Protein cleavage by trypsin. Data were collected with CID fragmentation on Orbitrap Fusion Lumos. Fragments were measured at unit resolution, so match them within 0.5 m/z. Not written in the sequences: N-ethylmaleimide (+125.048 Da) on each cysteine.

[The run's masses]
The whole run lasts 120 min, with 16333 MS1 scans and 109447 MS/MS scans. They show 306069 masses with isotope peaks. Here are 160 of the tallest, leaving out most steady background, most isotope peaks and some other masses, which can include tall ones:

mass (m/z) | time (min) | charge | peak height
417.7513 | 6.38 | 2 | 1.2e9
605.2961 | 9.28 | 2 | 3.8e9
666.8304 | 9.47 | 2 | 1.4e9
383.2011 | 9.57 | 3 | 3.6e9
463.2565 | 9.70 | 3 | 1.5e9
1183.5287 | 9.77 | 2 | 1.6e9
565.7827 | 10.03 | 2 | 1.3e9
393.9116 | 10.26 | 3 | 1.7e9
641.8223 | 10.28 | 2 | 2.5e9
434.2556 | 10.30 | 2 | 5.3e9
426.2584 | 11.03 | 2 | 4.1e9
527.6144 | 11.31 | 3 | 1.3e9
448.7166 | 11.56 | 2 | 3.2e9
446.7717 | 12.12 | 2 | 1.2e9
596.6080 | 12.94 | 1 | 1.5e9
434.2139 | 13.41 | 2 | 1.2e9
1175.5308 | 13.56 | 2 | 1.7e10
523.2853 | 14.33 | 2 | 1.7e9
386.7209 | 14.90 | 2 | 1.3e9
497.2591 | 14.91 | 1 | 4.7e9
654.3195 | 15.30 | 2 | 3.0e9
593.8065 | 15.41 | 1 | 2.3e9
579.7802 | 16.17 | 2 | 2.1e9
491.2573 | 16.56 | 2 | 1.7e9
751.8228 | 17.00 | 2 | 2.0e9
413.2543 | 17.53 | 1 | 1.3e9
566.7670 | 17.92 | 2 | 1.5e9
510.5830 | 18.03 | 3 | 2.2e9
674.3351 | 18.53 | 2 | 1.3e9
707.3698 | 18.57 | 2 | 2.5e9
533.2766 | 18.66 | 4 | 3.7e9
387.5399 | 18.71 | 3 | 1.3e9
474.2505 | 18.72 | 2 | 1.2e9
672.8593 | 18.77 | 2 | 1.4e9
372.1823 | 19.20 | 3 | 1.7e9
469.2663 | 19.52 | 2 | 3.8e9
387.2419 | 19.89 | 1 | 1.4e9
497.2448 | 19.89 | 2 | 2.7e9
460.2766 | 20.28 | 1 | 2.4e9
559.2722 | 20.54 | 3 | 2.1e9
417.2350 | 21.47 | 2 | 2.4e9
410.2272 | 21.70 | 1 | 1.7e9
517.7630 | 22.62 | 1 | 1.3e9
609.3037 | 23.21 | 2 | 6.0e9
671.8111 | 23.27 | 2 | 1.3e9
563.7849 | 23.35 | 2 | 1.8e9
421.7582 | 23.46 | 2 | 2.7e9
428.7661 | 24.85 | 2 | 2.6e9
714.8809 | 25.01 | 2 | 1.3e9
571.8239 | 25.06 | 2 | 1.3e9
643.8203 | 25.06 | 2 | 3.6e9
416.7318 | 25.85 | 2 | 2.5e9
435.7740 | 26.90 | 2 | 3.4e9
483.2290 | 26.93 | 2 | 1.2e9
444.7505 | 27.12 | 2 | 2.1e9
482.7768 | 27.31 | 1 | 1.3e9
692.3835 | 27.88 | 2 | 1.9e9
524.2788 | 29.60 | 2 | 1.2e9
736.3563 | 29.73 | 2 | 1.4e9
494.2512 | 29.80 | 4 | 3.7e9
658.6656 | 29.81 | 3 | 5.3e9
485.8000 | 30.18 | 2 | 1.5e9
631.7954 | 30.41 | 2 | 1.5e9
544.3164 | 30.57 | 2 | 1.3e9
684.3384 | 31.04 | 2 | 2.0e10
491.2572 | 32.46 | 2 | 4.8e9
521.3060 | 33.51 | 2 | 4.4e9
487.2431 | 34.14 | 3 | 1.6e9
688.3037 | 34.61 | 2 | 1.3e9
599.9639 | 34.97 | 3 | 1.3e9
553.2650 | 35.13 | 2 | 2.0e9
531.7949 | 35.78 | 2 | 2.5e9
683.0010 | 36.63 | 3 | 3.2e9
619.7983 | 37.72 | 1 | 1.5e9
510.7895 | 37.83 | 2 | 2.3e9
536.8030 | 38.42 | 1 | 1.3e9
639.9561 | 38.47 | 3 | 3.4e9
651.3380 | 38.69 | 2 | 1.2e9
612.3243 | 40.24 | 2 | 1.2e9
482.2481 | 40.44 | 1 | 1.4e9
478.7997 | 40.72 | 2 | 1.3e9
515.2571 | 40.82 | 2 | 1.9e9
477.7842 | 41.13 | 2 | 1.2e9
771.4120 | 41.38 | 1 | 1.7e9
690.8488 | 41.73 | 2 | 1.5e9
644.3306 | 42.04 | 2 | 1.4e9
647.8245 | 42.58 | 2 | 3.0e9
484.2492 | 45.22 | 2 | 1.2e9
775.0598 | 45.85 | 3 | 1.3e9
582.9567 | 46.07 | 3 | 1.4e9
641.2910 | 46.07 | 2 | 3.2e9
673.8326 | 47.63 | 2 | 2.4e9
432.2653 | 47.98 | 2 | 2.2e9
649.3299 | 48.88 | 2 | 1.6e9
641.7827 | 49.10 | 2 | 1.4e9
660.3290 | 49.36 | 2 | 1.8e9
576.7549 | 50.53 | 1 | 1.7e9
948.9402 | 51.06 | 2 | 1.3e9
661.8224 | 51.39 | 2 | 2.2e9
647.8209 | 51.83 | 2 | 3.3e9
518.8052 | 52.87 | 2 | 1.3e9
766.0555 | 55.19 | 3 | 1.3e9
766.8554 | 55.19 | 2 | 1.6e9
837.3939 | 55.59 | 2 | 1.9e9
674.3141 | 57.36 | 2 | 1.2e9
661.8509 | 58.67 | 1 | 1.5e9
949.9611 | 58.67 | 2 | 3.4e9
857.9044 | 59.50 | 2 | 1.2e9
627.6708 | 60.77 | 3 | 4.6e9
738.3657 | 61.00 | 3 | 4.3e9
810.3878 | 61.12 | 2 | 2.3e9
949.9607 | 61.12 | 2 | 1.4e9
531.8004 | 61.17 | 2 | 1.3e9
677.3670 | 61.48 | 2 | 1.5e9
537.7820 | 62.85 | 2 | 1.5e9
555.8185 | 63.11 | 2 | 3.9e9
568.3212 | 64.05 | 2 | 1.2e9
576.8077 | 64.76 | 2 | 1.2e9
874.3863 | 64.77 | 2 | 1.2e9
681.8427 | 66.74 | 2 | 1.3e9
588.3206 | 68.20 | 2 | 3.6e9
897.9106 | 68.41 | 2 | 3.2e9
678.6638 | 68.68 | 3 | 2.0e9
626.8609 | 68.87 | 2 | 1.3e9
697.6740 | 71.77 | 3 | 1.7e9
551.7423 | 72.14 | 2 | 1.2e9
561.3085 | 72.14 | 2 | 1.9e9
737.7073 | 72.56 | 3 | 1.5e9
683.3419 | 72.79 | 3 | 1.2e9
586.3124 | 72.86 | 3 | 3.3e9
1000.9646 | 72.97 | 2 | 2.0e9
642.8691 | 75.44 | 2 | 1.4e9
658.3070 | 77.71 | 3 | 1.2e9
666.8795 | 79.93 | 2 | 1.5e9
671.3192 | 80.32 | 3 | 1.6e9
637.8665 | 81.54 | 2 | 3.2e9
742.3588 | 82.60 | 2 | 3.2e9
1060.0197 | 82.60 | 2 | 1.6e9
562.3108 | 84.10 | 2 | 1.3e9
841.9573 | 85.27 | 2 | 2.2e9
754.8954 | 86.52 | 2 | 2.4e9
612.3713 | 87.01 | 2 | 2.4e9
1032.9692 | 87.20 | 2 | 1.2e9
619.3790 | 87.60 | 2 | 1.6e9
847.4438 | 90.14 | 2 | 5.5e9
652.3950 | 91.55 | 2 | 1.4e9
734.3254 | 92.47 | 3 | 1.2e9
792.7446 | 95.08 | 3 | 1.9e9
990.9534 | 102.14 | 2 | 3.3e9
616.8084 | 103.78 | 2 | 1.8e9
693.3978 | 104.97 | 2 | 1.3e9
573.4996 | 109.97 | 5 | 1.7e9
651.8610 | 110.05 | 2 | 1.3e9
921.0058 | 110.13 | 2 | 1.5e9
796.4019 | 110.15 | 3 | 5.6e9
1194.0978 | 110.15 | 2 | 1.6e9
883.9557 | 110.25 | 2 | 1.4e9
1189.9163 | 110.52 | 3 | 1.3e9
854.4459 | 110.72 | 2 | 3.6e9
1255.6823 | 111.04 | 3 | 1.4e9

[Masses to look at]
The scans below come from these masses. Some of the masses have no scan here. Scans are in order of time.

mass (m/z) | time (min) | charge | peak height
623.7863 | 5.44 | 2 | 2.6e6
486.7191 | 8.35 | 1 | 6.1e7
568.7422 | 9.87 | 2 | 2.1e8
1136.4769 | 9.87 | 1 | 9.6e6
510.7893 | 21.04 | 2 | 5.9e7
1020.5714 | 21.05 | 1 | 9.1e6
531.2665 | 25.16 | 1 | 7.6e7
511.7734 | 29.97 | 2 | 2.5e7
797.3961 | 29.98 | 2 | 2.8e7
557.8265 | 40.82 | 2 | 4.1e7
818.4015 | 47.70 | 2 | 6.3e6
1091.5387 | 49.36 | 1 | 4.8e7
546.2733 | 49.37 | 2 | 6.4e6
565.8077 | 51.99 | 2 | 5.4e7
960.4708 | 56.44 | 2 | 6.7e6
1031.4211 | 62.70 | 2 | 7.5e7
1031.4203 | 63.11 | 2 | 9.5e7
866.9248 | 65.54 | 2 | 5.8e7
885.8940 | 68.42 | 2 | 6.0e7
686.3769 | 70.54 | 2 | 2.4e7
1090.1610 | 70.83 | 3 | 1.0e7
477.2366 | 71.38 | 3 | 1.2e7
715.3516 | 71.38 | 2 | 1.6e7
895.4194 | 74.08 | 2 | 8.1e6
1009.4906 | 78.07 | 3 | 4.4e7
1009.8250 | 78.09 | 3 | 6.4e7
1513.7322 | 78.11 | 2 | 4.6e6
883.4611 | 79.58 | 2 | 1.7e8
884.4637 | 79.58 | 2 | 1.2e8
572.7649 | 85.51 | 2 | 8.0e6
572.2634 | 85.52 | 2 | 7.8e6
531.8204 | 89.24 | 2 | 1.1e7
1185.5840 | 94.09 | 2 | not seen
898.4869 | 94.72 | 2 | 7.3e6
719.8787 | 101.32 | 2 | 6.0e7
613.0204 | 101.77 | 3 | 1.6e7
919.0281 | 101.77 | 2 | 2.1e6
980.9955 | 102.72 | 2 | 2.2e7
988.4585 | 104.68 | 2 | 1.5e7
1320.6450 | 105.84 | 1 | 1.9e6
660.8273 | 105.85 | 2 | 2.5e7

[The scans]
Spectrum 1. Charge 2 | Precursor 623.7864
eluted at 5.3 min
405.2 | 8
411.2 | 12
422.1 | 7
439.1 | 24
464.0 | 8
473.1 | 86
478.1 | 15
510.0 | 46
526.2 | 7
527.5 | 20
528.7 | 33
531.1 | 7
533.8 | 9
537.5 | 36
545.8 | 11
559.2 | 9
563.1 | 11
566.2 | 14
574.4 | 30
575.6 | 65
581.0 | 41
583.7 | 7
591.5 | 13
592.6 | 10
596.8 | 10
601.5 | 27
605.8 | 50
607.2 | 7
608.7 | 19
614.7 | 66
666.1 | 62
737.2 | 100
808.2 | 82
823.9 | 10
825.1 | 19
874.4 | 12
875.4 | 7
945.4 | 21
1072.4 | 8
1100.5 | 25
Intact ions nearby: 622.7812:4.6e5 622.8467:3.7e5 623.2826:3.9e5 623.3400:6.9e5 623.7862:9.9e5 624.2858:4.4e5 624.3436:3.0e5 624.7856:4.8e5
Peaks accounted for:
737.2: y(7)
473.1: y(9)^2+
808.2: y(8)
614.7: precursor-H2O^2+
666.1: y(6)
510.0: b(5)
581.0: b(6)
537.5: y(10)^2+
439.1: b(4)
945.4: y(9)
478.1: y(4)
563.1: b(6)-H2O
1072.4: b(11)
422.1: b(4)-NH3
Candidate: TAEHAAGMTAMR (almost certain)

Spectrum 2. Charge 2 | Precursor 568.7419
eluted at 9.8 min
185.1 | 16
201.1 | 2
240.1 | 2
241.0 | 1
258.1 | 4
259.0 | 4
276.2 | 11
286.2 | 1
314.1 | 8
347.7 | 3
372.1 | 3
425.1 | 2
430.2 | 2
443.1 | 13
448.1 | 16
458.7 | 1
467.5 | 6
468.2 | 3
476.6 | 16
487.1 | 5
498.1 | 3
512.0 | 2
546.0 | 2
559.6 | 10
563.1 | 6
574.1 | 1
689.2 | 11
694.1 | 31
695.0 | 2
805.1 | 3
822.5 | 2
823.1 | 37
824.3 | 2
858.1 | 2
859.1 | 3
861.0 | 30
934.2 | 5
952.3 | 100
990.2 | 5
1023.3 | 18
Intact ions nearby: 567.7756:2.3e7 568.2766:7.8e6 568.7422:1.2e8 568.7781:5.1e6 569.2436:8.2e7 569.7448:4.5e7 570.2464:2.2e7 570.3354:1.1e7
Peaks accounted for:
952.3: y(8)
823.1: y(7)
694.1: y(6)
861.0: b(8)
1023.3: y(9)
448.1: y(4)
476.6: y(8)^2+
185.1: b(2)
443.1: b(4)
689.2: b(6)
276.2: y(2)
559.6: precursor-H2O^2+
314.1: b(3)
563.1: y(5)
467.5: y(8)-H2O^2+
934.2: y(8)-H2O
990.2: b(9)
259.0: y(2)-NH3
258.1: y(2)-H2O
805.1: y(7)-H2O
347.7: y(6)^2+
512.0: y(9)^2+
695.0: y(6) isotope
425.1: b(4)-H2O
824.3: y(7) isotope
Candidate: LAEEMDGDEK (almost certain)

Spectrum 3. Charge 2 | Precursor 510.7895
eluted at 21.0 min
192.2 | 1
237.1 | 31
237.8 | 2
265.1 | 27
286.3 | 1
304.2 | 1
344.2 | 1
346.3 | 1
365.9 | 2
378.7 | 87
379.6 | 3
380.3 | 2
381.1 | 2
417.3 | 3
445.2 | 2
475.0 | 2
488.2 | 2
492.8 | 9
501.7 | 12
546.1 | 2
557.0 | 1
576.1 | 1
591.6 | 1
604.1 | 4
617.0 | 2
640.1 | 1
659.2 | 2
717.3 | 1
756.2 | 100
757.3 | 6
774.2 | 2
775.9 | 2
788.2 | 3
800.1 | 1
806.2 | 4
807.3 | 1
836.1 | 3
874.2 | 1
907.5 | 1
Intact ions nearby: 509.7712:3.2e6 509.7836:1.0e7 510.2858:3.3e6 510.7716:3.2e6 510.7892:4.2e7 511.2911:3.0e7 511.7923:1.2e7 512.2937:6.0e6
Peaks accounted for:
756.2: y(7)
378.7: y(7)^2+
237.1: a(2)
265.1: b(2)
501.7: precursor-H2O^2+
757.3: y(7) isotope
445.2: y(4)
546.1: y(5)
659.2: y(6)
Candidate: TYPLTVAQK (almost certain)

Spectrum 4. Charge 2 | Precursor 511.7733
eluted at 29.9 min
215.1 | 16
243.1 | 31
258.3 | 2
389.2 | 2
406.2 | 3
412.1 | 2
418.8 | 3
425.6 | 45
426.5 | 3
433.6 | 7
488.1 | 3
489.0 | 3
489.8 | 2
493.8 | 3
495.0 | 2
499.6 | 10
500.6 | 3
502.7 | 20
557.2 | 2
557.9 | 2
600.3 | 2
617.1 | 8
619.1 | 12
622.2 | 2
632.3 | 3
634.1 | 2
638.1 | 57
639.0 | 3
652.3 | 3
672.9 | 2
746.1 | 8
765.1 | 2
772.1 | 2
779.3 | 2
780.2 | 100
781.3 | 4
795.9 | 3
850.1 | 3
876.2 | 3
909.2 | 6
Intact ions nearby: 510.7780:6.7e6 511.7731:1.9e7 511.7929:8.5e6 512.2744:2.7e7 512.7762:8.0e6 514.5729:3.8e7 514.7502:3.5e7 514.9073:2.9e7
Peaks accounted for:
780.2: y(6)
243.1: b(2)
502.7: precursor-H2O^2+
215.1: a(2)
617.1: y(5)
909.2: y(7)
781.3: y(6) isotope
876.2: b(7)
488.1: y(4)
634.1: b(5)
Candidate: LEYEVIEK (almost certain)

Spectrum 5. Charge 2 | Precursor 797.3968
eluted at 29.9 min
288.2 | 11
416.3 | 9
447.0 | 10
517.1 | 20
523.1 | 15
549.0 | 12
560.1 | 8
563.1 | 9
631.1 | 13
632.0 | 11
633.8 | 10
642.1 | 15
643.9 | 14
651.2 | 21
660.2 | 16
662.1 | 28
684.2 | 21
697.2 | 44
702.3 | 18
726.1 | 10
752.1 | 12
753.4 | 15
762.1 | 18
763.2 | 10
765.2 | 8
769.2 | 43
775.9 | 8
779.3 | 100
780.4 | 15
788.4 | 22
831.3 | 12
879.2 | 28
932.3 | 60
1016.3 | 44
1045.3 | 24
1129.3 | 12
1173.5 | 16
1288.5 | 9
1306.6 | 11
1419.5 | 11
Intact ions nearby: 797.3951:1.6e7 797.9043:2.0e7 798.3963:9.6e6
Peaks accounted for:
932.3: y(8)
662.1: b(5)
1045.3: y(9)
788.4: precursor-H2O^2+
684.2: y(6)-H2O
651.2: y(11)^2+
517.1: y(4)
702.3: y(6)
1173.5: y(10)
523.1: y(9)^2+
831.3: y(7)
549.0: b(4)
1419.5: b(12)
288.2: y(2)
1306.6: b(11)
763.2: b(6)
Candidate: YEQQLTENATQLR (almost certain)

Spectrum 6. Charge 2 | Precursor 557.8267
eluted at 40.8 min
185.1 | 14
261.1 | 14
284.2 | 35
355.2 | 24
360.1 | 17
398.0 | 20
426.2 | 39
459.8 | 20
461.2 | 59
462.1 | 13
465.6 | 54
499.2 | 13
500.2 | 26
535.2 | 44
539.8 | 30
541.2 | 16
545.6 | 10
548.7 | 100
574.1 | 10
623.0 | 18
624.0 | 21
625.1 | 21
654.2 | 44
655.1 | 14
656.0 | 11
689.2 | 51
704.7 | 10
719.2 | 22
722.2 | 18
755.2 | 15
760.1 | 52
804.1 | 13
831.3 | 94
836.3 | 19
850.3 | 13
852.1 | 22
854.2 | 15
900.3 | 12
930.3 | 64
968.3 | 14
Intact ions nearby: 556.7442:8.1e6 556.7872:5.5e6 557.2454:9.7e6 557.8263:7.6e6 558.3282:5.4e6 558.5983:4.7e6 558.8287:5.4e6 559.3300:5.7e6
Peaks accounted for:
548.7: precursor-H2O^2+
831.3: y(8)
930.3: y(9)
461.2: y(4)
465.6: y(9)^2+
760.1: y(7)
689.2: y(6)
654.2: b(7)
426.2: b(5)
284.2: b(3)
355.2: b(4)
836.3: b(9)-H2O
360.1: y(3)
541.2: b(6)
854.2: b(9)
755.2: b(8)
185.1: b(2)
968.3: b(10)
655.1: b(7) isotope
261.1: y(2)
462.1: y(4) isotope
574.1: y(5)
Candidate: ALVAADITVNK (almost certain)

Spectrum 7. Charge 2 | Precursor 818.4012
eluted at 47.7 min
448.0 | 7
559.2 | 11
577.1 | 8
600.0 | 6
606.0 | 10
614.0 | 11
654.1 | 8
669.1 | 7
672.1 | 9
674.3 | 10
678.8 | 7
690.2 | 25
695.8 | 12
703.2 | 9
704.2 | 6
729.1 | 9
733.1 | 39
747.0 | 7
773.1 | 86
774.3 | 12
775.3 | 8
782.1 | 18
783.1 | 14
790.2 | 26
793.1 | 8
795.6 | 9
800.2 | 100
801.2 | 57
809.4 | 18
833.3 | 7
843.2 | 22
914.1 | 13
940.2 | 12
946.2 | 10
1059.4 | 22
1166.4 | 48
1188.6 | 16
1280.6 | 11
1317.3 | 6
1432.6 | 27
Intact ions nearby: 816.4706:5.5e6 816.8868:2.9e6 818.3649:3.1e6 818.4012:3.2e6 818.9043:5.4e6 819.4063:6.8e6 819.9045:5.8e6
Peaks accounted for:
1166.4: y(10)
733.1: y(13)^2+
1432.6: b(13)
690.2: y(6)
1059.4: b(10)
809.4: precursor-H2O^2+
1188.6: b(11)
940.2: y(8)
1280.6: y(11)
559.2: y(5)-H2O
946.2: b(9)
672.1: y(6)-H2O
577.1: y(5)
448.0: y(4)
833.3: b(8)
1317.3: b(12)
Candidate: AVGQNPEHIIEEDGK (almost certain)

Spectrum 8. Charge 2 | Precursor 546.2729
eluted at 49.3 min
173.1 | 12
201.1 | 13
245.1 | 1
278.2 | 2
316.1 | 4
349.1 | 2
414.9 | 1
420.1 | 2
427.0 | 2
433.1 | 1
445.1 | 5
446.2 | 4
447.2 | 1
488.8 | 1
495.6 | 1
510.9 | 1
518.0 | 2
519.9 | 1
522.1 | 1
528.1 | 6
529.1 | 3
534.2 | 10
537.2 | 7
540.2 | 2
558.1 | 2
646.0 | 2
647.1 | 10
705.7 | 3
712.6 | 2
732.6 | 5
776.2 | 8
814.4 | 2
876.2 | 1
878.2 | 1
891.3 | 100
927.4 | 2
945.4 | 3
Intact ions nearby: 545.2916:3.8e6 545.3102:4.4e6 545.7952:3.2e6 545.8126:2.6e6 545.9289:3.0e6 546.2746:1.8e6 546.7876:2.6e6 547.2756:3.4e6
Peaks accounted for:
891.3: y(8)
201.1: b(2)
173.1: a(2)
647.1: y(6)
534.2: y(5)
776.2: y(7)
537.2: precursor-H2O^2+
445.1: b(4)
316.1: b(3)
945.4: b(9)
814.4: b(8)
420.1: y(4)
Candidate: TVDEINAAMK (almost certain)

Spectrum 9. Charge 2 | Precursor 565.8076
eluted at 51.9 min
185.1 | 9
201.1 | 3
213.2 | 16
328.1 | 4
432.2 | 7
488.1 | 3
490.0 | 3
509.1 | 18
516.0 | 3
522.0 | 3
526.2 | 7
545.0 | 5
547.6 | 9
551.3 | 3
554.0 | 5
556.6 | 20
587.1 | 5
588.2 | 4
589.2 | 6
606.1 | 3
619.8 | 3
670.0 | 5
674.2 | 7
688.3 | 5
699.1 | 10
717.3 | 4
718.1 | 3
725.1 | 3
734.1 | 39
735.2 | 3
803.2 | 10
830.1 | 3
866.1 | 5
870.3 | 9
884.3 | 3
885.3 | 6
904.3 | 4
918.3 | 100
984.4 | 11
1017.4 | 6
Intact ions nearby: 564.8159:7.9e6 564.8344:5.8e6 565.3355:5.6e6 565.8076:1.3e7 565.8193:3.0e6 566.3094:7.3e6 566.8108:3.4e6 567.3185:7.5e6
Peaks accounted for:
918.3: y(7)
556.6: precursor-H2O^2+
509.1: y(8)^2+
213.2: b(2)
984.4: b(8)
803.2: y(6)
699.1: b(6)
185.1: a(2)
432.2: y(3)
674.2: y(5)
1017.4: y(8)
885.3: b(7)
328.1: b(3)
Candidate: IVDEEIWVK (almost certain)

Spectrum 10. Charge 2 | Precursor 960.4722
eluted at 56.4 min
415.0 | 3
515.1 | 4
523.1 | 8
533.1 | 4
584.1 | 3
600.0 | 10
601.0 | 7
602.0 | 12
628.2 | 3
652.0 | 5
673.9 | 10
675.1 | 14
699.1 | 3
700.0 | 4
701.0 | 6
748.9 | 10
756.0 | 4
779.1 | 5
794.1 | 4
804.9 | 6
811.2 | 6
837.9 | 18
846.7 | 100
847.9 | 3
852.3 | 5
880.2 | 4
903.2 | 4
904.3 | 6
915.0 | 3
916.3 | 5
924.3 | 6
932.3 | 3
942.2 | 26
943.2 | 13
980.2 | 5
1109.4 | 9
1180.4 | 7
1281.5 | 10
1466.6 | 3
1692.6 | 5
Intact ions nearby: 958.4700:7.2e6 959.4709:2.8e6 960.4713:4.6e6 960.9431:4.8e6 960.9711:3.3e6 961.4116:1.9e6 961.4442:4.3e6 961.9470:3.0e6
Peaks accounted for:
846.7: y(15)^2+
837.9: y(15)-H2O^2+
1281.5: y(11)
1109.4: y(9)
523.1: y(4)
1180.4: y(10)
811.2: b(8)
852.3: y(7)
652.0: y(5)
1692.6: y(15)
980.2: y(8)
794.1: b(8)-NH3
1466.6: y(13)
Candidate: NLPENATAEQSLETFQK (almost certain)

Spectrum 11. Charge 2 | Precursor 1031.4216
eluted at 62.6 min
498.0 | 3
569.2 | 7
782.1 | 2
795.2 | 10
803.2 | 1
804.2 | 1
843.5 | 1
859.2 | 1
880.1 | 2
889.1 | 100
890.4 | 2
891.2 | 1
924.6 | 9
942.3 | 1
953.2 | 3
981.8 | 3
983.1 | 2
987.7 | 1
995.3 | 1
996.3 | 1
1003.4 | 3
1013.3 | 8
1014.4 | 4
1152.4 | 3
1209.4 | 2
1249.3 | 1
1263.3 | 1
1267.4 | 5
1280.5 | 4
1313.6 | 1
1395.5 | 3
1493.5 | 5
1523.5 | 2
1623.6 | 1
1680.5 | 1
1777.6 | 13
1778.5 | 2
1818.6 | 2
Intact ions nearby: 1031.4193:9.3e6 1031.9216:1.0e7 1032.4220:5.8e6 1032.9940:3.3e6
Peaks accounted for:
889.1: y(13)^2+
1777.6: y(13)
795.2: y(6)
924.6: y(14)^2+
569.2: y(4)
1493.5: b(13)
1267.4: b(11)
1280.5: y(9)
953.2: y(15)^2+
1152.4: y(8)
981.8: y(16)^2+
1395.5: y(10)
1778.5: y(13) isotope
1818.6: b(15)
1249.3: b(11)-H2O
Candidate: VGGAPGCDQCEPEPCPK (almost certain)

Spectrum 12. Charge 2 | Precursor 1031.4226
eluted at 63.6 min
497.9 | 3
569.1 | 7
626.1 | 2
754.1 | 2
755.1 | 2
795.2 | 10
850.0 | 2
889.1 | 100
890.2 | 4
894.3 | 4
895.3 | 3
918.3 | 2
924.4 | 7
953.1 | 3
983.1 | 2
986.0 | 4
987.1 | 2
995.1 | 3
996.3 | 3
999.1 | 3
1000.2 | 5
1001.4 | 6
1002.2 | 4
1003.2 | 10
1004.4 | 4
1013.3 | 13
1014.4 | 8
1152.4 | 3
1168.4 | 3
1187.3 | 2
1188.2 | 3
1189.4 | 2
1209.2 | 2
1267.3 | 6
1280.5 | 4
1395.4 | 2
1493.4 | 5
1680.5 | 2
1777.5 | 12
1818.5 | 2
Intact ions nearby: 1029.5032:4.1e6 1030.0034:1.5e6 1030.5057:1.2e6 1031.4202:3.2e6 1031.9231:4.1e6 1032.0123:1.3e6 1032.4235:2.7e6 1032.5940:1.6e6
The same precursor as scan 11. Shared peaks include that scan's b(15), y(4), y(6), y(8), y(9), y(10), y(13) and y(13)^2+.
Peaks accounted for:
889.1: y(13)^2+
1777.5: y(13)
795.2: y(6)
569.1: y(4)
924.4: y(7)
1267.3: b(11)
1493.4: b(13)
1280.5: y(9)
1152.4: y(8)
1395.4: y(10)
1818.5: b(15)
1680.5: y(12)
Candidate: VGGAPGCDQCEPEPCPK (almost certain)

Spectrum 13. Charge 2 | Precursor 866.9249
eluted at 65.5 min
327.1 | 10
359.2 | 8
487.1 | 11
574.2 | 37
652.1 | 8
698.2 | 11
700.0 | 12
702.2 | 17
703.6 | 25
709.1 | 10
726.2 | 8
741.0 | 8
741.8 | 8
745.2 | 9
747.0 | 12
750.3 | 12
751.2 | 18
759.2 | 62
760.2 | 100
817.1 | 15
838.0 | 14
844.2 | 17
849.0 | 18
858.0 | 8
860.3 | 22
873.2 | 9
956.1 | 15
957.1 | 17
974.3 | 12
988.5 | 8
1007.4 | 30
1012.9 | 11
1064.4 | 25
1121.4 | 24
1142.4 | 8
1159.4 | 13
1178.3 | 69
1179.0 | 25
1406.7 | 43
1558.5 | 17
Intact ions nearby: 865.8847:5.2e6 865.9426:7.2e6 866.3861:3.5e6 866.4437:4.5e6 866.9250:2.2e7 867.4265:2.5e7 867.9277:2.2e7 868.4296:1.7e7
Peaks accounted for:
760.2: y(14)^2+
1178.3: y(12)
759.2: y(7)
1406.7: y(13)
574.2: y(5)
1007.4: y(9)
1064.4: y(10)
703.6: y(13)^2+
1121.4: y(11)
860.3: y(8)
702.2: y(6)
1558.5: b(15)
817.1: y(15)^2+
1159.4: b(11)
974.3: b(9)
487.1: y(4)
698.2: a(7)
709.1: b(7)-NH3
327.1: b(3)
873.2: b(8)
858.0: precursor-H2O^2+
652.1: b(6)-NH3
726.2: b(7)
359.2: y(3)
1142.4: b(11)-NH3
Candidate: VNLCGGGFTGQSQALR (almost certain)

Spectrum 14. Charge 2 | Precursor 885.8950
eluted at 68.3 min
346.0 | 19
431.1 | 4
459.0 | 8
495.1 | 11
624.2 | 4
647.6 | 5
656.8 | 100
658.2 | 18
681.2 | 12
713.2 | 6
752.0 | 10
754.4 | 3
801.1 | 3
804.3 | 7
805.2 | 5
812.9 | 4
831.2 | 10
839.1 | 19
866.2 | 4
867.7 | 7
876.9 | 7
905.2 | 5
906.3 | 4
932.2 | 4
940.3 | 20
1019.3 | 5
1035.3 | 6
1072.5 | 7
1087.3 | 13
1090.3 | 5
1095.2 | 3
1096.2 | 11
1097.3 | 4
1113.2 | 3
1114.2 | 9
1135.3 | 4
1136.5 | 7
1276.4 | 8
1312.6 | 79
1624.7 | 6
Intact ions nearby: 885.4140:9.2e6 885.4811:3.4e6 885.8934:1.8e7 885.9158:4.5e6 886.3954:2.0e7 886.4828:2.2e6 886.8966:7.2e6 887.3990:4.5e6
Peaks accounted for:
656.8: y(12)^2+
1312.6: y(12)
940.3: y(9)
346.0: b(3)
839.1: y(8)
1087.3: y(10)
681.2: y(6)
495.1: y(4)
752.0: y(7)
831.2: b(7)
459.0: b(4)
1276.4: b(12)
876.9: precursor-H2O^2+
713.2: y(13)^2+
1624.7: b(15)
1090.3: b(10)
647.6: y(12)-H2O^2+
1019.3: b(9)
932.2: b(8)
624.2: y(5)
431.1: a(4)
Candidate: DDDLPQFTSAGESFNK (almost certain)

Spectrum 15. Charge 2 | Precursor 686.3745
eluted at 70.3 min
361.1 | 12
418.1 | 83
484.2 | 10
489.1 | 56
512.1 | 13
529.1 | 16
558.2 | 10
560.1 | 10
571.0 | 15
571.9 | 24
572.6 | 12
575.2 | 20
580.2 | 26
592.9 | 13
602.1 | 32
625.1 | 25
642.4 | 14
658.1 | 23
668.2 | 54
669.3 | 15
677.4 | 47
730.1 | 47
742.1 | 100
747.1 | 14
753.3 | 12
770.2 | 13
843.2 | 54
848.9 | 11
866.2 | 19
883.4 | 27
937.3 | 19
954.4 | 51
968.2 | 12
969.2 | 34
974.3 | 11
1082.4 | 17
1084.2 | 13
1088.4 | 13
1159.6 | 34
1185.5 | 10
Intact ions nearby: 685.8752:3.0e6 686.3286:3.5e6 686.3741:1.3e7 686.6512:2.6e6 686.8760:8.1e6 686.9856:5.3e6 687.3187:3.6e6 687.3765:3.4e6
Peaks accounted for:
418.1: y(4)
489.1: y(5)
843.2: y(8)
954.4: b(9)
730.1: y(7)
677.4: precursor-H2O^2+
1159.6: y(11)
602.1: y(6)
883.4: b(8)
580.2: y(11)^2+
625.1: b(6)-NH3
866.2: b(8)-NH3
937.3: b(9)-NH3
1082.4: b(11)
529.1: b(5)
642.4: b(6)
1088.4: y(10)
770.2: b(7)
512.1: b(5)-NH3
361.1: y(3)
753.3: b(7)-NH3
974.3: y(9)
Candidate: LVANMLQIAGADR (almost certain)

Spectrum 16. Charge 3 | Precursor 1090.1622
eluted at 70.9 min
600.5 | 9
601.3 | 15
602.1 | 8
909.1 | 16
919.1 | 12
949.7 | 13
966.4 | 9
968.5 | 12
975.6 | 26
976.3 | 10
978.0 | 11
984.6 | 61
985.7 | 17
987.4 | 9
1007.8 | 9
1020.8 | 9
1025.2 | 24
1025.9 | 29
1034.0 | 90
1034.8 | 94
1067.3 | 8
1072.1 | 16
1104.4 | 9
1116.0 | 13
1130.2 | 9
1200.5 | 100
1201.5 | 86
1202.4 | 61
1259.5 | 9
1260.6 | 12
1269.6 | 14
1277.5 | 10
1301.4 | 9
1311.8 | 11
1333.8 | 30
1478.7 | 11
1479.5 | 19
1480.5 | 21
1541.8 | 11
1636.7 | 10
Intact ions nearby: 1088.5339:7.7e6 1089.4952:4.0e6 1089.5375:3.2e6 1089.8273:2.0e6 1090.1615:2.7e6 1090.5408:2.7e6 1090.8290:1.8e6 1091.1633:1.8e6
Peaks accounted for:
1200.5: y(12)
1034.0: b(20)^2+
1201.5: y(12) isotope
984.6: b(19)^2+
975.6: b(19)-H2O^2+
1025.2: b(20)-H2O^2+
1480.5: b(14)
978.0: y(20)-H2O^2+
1277.5: b(12)-NH3
987.4: y(20)^2+
1259.5: b(25)-H2O^2+
Candidate: MVGISFGDREDSADSEEAAVPETAAEPEAGTK isolated at M+2 (about even)

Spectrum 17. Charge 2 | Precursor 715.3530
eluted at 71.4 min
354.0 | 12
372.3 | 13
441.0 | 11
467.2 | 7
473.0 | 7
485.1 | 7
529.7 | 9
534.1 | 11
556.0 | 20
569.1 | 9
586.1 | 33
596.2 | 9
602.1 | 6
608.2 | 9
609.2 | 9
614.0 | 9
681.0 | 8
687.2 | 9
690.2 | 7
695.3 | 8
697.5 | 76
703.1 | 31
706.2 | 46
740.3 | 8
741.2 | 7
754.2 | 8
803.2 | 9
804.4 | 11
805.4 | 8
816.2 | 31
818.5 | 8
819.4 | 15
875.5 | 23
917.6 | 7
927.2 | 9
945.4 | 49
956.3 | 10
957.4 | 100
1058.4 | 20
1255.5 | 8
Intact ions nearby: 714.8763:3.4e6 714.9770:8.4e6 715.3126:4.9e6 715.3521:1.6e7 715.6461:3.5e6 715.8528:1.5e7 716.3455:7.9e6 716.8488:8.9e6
Peaks accounted for:
945.4: y(7)
706.2: precursor-H2O^2+
586.1: y(9)^2+
703.1: y(5)
816.2: y(6)
556.0: y(4)
1058.4: y(8)
354.0: b(3)-H2O
441.0: y(3)
927.2: y(7)-H2O
614.0: b(5)
596.2: b(5)-H2O
529.7: y(8)^2+
1255.5: b(10)
473.0: y(7)^2+
467.2: b(4)-H2O
485.1: b(4)
Candidate: EELIELFDEHR (almost certain)

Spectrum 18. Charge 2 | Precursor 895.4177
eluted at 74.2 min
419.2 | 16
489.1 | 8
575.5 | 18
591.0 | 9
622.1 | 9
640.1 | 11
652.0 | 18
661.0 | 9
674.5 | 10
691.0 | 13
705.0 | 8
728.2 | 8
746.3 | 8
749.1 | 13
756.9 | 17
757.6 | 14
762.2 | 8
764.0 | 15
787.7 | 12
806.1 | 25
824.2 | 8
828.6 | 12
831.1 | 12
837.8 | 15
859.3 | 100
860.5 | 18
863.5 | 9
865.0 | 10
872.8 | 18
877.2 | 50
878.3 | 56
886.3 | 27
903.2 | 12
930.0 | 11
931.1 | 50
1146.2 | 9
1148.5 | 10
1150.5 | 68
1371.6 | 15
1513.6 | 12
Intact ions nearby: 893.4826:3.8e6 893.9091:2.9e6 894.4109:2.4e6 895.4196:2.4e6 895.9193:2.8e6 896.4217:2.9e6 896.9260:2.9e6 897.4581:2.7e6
Peaks accounted for:
859.3: y(7)
1150.5: y(10)
931.1: b(9)
886.3: precursor-H2O^2+
860.5: y(7) isotope
419.2: y(3)
1371.6: b(13)
831.1: y(15)-H2O^2+
640.1: b(6)
622.1: b(6)-H2O
762.2: y(6)
Candidate: [Gln->pyro-Glu]-QWGSPTPGHPEVDIMR (highly likely)

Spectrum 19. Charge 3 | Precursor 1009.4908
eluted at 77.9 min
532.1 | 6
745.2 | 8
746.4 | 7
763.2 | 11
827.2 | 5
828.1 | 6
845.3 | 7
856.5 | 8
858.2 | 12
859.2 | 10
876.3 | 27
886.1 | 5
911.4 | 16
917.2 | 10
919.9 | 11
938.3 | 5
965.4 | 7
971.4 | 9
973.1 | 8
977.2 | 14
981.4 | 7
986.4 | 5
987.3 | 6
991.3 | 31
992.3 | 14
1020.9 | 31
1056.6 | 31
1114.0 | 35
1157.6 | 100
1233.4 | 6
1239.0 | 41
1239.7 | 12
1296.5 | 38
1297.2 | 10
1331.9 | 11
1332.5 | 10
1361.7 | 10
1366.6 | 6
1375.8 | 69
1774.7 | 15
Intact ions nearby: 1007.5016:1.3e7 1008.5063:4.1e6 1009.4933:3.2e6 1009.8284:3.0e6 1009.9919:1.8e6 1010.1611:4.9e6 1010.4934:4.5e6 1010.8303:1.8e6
Peaks accounted for:
1157.6: y(23)^2+
1375.8: y(27)^2+
1239.0: y(24)^2+
1296.5: y(25)^2+
1114.0: y(22)^2+
1020.9: y(20)^2+
1056.6: y(21)^2+
977.2: y(19)^2+
919.9: y(18)^2+
1331.9: y(26)^2+
965.4: y(9)-H2O
532.1: b(5)-H2O
1366.6: y(27)-H2O^2+
827.2: y(16)^2+
986.4: b(9)
Candidate: IYSADYSDASDADLVVLTSGAPQKPGETR (highly likely)

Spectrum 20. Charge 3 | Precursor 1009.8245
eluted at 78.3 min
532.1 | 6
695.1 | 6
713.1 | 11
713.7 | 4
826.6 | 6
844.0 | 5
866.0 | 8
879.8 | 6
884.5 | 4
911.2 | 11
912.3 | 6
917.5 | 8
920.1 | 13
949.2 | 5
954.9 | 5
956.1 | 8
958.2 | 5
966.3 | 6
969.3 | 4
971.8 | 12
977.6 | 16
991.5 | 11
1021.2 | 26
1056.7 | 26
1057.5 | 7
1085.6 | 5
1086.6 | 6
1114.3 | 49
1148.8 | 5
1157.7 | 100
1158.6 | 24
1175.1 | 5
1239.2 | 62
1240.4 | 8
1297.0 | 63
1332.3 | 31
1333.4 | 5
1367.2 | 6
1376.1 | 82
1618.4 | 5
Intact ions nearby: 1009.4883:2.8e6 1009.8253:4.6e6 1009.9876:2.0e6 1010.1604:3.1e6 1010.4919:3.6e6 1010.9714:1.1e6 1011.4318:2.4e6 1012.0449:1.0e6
Peaks accounted for:
1157.7: y(23)^2+
1376.1: b(27)^2+ or y(27)^2+
1297.0: y(25)^2+
1239.2: y(24)^2+
1114.3: y(22)^2+
1332.3: y(26)^2+
1056.7: y(21)^2+
1021.2: y(20)^2+
977.6: y(19)^2+
920.1: y(18)^2+
971.8: y(28)^3+
713.1: b(6)
911.2: y(18)-H2O^2+
917.5: y(27)^3+
826.6: y(24)^3+
1148.8: y(23)-H2O^2+
884.5: y(17)^2+
Candidate: IYSADYSDASDADLVVLTSGAPQKPGETR isolated at M+1 (highly likely)

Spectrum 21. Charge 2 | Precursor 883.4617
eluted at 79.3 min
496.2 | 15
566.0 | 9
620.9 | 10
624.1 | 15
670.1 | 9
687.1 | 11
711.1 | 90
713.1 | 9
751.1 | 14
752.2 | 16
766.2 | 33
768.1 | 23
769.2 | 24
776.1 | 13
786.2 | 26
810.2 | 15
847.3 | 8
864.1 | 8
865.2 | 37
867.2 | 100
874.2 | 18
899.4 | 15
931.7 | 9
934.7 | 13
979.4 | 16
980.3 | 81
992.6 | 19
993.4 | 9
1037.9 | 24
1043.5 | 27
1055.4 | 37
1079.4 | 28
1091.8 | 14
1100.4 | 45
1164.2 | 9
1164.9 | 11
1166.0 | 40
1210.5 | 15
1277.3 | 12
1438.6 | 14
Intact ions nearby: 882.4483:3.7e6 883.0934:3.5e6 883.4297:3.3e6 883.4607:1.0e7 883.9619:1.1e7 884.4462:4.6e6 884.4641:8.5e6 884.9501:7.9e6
Peaks accounted for:
867.2: y(8)
711.1: y(6)
980.3: y(9)
1055.4: b(10)
1079.4: y(10)
786.2: b(7)
769.2: b(7)-NH3
874.2: precursor-H2O^2+
1210.5: y(11)
810.2: y(7)
624.1: y(5)
496.2: y(4)
899.4: b(8)
1438.6: y(13)
776.1: y(14)^2+
687.1: b(6)
670.1: b(6)-NH3
Candidate: TLINNMVIGVSQGYEK (almost certain)

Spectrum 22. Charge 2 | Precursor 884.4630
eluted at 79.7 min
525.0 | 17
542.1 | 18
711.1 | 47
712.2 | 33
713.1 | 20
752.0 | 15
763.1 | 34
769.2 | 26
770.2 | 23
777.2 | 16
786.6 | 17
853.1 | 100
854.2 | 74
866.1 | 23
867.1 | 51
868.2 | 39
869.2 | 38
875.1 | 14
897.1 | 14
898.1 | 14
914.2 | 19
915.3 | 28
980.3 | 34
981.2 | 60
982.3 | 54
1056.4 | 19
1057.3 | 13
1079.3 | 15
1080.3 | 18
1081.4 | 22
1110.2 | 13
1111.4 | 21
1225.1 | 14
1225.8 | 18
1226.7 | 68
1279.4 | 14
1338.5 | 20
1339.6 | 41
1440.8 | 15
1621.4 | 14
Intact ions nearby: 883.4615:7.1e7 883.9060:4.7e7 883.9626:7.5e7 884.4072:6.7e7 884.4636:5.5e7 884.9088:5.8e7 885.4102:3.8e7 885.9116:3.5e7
Peaks accounted for:
867.1: y(8)
711.1: y(6)
980.3: y(9)
769.2: b(7)-NH3
1079.3: y(10)
875.1: precursor-NH3^2+
Candidate: TLINNMVIGVSQGYEK isolated at M+2 (about even)

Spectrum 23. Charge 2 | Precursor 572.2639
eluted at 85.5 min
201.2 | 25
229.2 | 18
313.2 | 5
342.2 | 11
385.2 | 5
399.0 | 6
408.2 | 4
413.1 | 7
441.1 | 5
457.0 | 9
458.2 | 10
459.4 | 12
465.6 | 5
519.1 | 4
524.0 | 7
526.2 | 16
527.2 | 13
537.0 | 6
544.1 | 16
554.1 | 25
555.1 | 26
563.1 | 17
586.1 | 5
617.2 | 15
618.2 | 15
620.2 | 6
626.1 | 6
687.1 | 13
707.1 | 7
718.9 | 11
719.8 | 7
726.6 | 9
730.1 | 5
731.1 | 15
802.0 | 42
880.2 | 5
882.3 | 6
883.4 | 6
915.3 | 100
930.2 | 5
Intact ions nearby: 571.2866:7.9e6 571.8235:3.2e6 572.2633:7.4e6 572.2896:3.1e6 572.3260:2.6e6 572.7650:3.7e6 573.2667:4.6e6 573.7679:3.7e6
Peaks accounted for:
915.3: y(7)
802.0: y(6)
201.2: a(2)
229.2: b(2)
563.1: precursor-H2O^2+
687.1: y(5)
342.2: b(3)
458.2: y(7)^2+
457.0: b(4)
524.0: y(4)
882.3: b(7)
620.2: b(5)
Candidate: DILDYFDDK (almost certain)

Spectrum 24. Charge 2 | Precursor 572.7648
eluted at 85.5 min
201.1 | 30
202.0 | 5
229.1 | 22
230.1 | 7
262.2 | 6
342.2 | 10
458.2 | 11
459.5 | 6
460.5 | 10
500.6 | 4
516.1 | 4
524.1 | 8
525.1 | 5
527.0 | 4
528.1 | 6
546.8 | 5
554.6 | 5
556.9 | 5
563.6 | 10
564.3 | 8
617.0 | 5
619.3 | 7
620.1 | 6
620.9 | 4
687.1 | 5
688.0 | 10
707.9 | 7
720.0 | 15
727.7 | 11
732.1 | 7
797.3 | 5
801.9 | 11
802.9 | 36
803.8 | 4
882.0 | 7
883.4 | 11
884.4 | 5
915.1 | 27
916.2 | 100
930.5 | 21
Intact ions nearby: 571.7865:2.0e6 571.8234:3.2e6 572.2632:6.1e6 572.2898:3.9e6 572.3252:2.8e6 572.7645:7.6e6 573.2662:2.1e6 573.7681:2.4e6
Peaks accounted for:
201.1: a(2)
915.1: y(7)
229.1: b(2)
458.2: y(7)^2+
801.9: y(6)
342.2: b(3)
524.1: y(4)
687.1: y(5)
Candidate: DILDYFDDK isolated at M+1 (almost certain)

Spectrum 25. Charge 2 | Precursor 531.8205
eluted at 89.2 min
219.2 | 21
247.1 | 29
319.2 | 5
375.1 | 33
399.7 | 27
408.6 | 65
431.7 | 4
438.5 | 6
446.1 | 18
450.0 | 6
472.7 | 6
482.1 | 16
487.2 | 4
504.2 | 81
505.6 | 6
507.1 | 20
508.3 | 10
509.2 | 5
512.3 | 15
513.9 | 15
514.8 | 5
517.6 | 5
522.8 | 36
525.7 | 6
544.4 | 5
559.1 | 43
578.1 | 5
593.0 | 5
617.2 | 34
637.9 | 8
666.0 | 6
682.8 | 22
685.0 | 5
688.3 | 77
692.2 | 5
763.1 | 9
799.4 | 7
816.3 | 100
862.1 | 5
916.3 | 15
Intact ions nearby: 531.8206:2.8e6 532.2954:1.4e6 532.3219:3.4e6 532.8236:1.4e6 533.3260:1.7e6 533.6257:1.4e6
Peaks accounted for:
816.3: y(7)
504.2: y(4)
688.3: y(6)
408.6: y(7)^2+
559.1: b(5)
522.8: precursor-H2O^2+
617.2: y(5)
375.1: b(3)
247.1: b(2)
219.2: a(2)
446.1: b(4)
482.1: y(8)^2+
916.3: b(8)
799.4: y(7)-NH3
487.2: y(4)-NH3
Candidate: VFQALPFLK (almost certain)

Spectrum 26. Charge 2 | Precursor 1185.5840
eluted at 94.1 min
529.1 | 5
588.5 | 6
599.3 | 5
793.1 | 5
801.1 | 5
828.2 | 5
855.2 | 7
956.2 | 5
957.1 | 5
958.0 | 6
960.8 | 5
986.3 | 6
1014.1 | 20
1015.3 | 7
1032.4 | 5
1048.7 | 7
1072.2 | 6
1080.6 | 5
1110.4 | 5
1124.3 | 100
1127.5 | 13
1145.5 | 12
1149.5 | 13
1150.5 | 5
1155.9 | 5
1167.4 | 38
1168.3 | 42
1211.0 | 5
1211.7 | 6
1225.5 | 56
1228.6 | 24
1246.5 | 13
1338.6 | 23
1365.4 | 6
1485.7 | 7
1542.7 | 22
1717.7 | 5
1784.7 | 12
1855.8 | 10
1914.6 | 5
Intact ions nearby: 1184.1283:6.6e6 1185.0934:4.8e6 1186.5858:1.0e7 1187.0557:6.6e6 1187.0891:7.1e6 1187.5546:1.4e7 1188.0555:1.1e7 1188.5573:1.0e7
Peaks accounted for:
1124.3: y(10)
1225.5: y(11)
1228.6: b(13)-H2O
1338.6: y(12)
1542.7: y(14)
1246.5: b(13)
1127.5: b(12)-H2O
1145.5: b(12)
1784.7: y(16)
1855.8: y(17)
855.2: y(7)
1485.7: y(13)
828.2: b(9)
1717.7: b(18)
956.2: y(8)
1032.4: b(11)
Candidate: SIAATAANQGFLTPATAMDVEYK (almost certain)

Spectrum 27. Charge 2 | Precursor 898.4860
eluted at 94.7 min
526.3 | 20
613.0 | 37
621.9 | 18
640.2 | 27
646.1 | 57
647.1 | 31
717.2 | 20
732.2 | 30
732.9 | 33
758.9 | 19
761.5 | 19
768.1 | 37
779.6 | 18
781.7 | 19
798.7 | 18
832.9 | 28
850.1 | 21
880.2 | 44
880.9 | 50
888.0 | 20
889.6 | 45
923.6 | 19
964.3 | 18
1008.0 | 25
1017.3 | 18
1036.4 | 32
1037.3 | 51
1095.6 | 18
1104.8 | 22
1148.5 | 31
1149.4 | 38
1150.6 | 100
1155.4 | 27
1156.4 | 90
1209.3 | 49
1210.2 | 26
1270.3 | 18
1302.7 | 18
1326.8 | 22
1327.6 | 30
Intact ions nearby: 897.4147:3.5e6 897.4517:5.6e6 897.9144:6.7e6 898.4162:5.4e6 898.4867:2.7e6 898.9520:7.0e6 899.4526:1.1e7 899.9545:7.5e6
Peaks accounted for:
646.1: y(5)
1149.4: b(11)
768.1: y(14)^2+
647.1: y(5) isotope
732.2: y(13)^2+
1155.4: y(10)
640.2: b(6)
1326.8: y(12)
850.1: b(8)
526.3: b(5)
758.9: y(14)-H2O^2+
761.5: y(6)
1017.3: b(10)-NH3
Candidate: FLAHGNPLLADWITAR isolated at M+1 (almost certain)

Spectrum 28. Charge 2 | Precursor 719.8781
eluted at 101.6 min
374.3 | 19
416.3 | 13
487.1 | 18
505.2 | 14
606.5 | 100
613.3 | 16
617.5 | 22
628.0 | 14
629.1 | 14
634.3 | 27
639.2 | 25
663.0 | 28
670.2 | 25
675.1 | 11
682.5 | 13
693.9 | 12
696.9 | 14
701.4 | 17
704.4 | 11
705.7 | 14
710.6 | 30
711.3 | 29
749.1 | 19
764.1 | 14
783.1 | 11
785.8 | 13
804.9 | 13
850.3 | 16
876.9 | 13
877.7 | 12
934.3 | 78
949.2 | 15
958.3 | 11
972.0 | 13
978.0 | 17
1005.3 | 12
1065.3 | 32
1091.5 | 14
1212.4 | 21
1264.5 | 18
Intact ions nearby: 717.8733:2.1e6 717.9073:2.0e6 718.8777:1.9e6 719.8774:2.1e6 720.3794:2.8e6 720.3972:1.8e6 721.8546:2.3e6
Peaks accounted for:
606.5: y(10)^2+
934.3: y(8)
1065.3: y(9)
710.6: precursor-H2O^2+
634.3: y(5)
1212.4: y(10)
749.1: y(6)
374.3: b(3)
1264.5: b(11)
487.1: y(4) or b(4)-H2O
505.2: b(4)
416.3: y(3)
1005.3: b(9)-H2O
Candidate: LLFMGQDFAQLR (almost certain)

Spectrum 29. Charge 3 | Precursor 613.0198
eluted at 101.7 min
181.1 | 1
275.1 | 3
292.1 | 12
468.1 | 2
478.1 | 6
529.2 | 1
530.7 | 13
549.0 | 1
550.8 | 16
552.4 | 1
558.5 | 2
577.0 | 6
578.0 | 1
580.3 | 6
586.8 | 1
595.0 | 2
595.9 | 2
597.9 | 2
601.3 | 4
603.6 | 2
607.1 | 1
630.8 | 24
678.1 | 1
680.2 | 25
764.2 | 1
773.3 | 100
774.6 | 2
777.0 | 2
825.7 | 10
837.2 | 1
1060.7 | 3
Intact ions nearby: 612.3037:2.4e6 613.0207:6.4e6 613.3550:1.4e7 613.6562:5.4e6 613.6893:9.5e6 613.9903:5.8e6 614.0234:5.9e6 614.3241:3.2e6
Peaks accounted for:
773.3: y(14)^2+
680.2: y(13)^2+
630.8: y(12)^2+
530.7: y(10)^2+
292.1: b(2)
478.1: b(3)
580.3: y(11)^2+
577.0: b(4)
1060.7: y(10)
275.1: b(2)-NH3
777.0: b(6)
578.0: b(4) isotope
Candidate: YQWVTVPLAIHGVVVR (highly likely)

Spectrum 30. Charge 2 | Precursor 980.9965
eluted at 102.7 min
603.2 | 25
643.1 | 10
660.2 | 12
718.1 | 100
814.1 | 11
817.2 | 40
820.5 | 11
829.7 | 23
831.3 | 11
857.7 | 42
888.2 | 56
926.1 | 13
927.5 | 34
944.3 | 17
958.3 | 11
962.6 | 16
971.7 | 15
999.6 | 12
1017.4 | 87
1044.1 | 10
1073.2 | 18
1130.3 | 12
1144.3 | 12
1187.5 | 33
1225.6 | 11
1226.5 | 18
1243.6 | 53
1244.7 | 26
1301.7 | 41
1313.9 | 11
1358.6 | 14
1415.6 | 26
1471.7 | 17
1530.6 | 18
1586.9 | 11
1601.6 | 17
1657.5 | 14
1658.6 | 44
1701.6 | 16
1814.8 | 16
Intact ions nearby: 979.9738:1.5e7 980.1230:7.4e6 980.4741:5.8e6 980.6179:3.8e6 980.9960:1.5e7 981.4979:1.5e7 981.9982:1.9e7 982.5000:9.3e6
Peaks accounted for: -
Candidate: not identified

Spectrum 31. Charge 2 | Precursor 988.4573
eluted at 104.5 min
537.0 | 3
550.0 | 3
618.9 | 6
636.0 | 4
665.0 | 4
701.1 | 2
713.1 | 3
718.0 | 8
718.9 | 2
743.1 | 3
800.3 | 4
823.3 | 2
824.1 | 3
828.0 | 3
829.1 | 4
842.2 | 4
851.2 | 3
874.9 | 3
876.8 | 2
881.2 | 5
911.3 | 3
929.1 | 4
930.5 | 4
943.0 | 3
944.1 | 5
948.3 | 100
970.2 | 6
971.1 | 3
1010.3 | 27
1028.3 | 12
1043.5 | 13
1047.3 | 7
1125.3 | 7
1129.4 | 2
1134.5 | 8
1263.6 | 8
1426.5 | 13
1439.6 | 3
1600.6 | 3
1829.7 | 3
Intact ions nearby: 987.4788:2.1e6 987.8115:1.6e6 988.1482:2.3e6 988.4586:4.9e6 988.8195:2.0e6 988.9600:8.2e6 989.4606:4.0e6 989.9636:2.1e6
Peaks accounted for:
948.3: y(9)
1010.3: b(9)-H2O
1426.5: y(13)
1028.3: b(9)
1134.5: y(11)
1263.6: y(12)
1047.3: y(10)
1125.3: b(10)
842.2: b(7)
929.1: b(8)
636.0: y(5)
550.0: b(5)
713.1: b(6)
851.2: y(8)
824.1: b(7)-H2O
1439.6: b(14)
537.0: y(4)
911.3: b(8)-H2O
1829.7: b(17)
Candidate: N[Deamidated]GMFVYESVPGSAVENFK (highly likely)

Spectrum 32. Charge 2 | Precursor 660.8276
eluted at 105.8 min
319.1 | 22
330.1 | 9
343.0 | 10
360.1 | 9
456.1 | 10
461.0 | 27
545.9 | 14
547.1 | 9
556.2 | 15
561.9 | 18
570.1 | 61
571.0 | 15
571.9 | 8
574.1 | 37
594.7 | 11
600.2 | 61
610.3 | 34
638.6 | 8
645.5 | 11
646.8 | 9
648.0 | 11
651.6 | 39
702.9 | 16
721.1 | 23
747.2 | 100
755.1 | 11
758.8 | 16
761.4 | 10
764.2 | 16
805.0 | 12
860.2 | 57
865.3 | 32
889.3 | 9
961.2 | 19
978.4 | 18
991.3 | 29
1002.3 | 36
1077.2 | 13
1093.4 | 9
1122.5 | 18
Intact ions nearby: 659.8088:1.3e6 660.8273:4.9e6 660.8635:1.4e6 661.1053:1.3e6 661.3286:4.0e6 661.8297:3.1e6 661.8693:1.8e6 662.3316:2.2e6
Peaks accounted for:
747.2: y(6)
600.2: y(5)
570.1: b(10)^2+
860.2: y(7)
651.6: precursor-H2O^2+
574.1: b(5)
1002.3: b(9)
610.3: y(10)^2+
991.3: y(8)
461.0: b(4)
721.1: b(6)
561.9: y(9)^2+
1122.5: y(9)
556.2: b(5)-H2O
330.1: b(3)
889.3: b(8)
Candidate: TPMMIFPAIHY (almost certain)

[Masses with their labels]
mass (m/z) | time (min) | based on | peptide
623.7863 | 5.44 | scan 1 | TAEHAAGMTAMR
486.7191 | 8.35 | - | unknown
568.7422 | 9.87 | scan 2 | LAEEMDGDEK
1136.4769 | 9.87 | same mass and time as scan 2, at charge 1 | LAEEMDGDEK
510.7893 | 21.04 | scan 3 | TYPLTVAQK
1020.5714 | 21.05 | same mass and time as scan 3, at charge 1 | TYPLTVAQK
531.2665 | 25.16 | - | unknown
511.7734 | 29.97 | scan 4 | LEYEVIEK
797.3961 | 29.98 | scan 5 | YEQQLTENATQLR
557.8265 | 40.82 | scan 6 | ALVAADITVNK
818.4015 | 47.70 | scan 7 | AVGQNPEHIIEEDGK
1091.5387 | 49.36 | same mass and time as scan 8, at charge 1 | TVDEINAAMK
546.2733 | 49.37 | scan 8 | TVDEINAAMK
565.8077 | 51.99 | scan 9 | IVDEEIWVK
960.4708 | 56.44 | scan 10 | NLPENATAEQSLETFQK
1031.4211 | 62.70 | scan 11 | VGGAPGCDQCEPEPCPK
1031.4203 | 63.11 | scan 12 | VGGAPGCDQCEPEPCPK
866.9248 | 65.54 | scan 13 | VNLCGGGFTGQSQALR
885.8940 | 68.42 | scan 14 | DDDLPQFTSAGESFNK
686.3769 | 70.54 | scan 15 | LVANMLQIAGADR
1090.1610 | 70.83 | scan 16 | MVGISFGDREDSADSEEAAVPETAAEPEAGTK isolated at M+2 (uncertain)
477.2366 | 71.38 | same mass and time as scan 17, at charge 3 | EELIELFDEHR
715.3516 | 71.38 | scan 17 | EELIELFDEHR
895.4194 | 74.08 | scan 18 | [Gln->pyro-Glu]-QWGSPTPGHPEVDIMR
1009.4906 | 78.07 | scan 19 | IYSADYSDASDADLVVLTSGAPQKPGETR
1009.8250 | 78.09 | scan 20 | IYSADYSDASDADLVVLTSGAPQKPGETR isolated at M+1
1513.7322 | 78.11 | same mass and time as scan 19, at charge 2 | IYSADYSDASDADLVVLTSGAPQKPGETR
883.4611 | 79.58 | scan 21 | TLINNMVIGVSQGYEK
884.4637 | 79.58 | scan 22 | TLINNMVIGVSQGYEK isolated at M+2 (uncertain)
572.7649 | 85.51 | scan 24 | DILDYFDDK isolated at M+1
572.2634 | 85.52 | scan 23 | DILDYFDDK
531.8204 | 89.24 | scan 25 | VFQALPFLK
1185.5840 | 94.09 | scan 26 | SIAATAANQGFLTPATAMDVEYK
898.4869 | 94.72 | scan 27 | FLAHGNPLLADWITAR isolated at M+1
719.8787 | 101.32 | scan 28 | LLFMGQDFAQLR
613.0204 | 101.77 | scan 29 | YQWVTVPLAIHGVVVR
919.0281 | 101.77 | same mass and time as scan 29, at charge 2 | YQWVTVPLAIHGVVVR
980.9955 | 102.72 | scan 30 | unknown
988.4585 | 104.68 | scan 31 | N[Deamidated]GMFVYESVPGSAVENFK
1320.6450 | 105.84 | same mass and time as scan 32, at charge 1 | TPMMIFPAIHY
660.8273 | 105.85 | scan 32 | TPMMIFPAIHY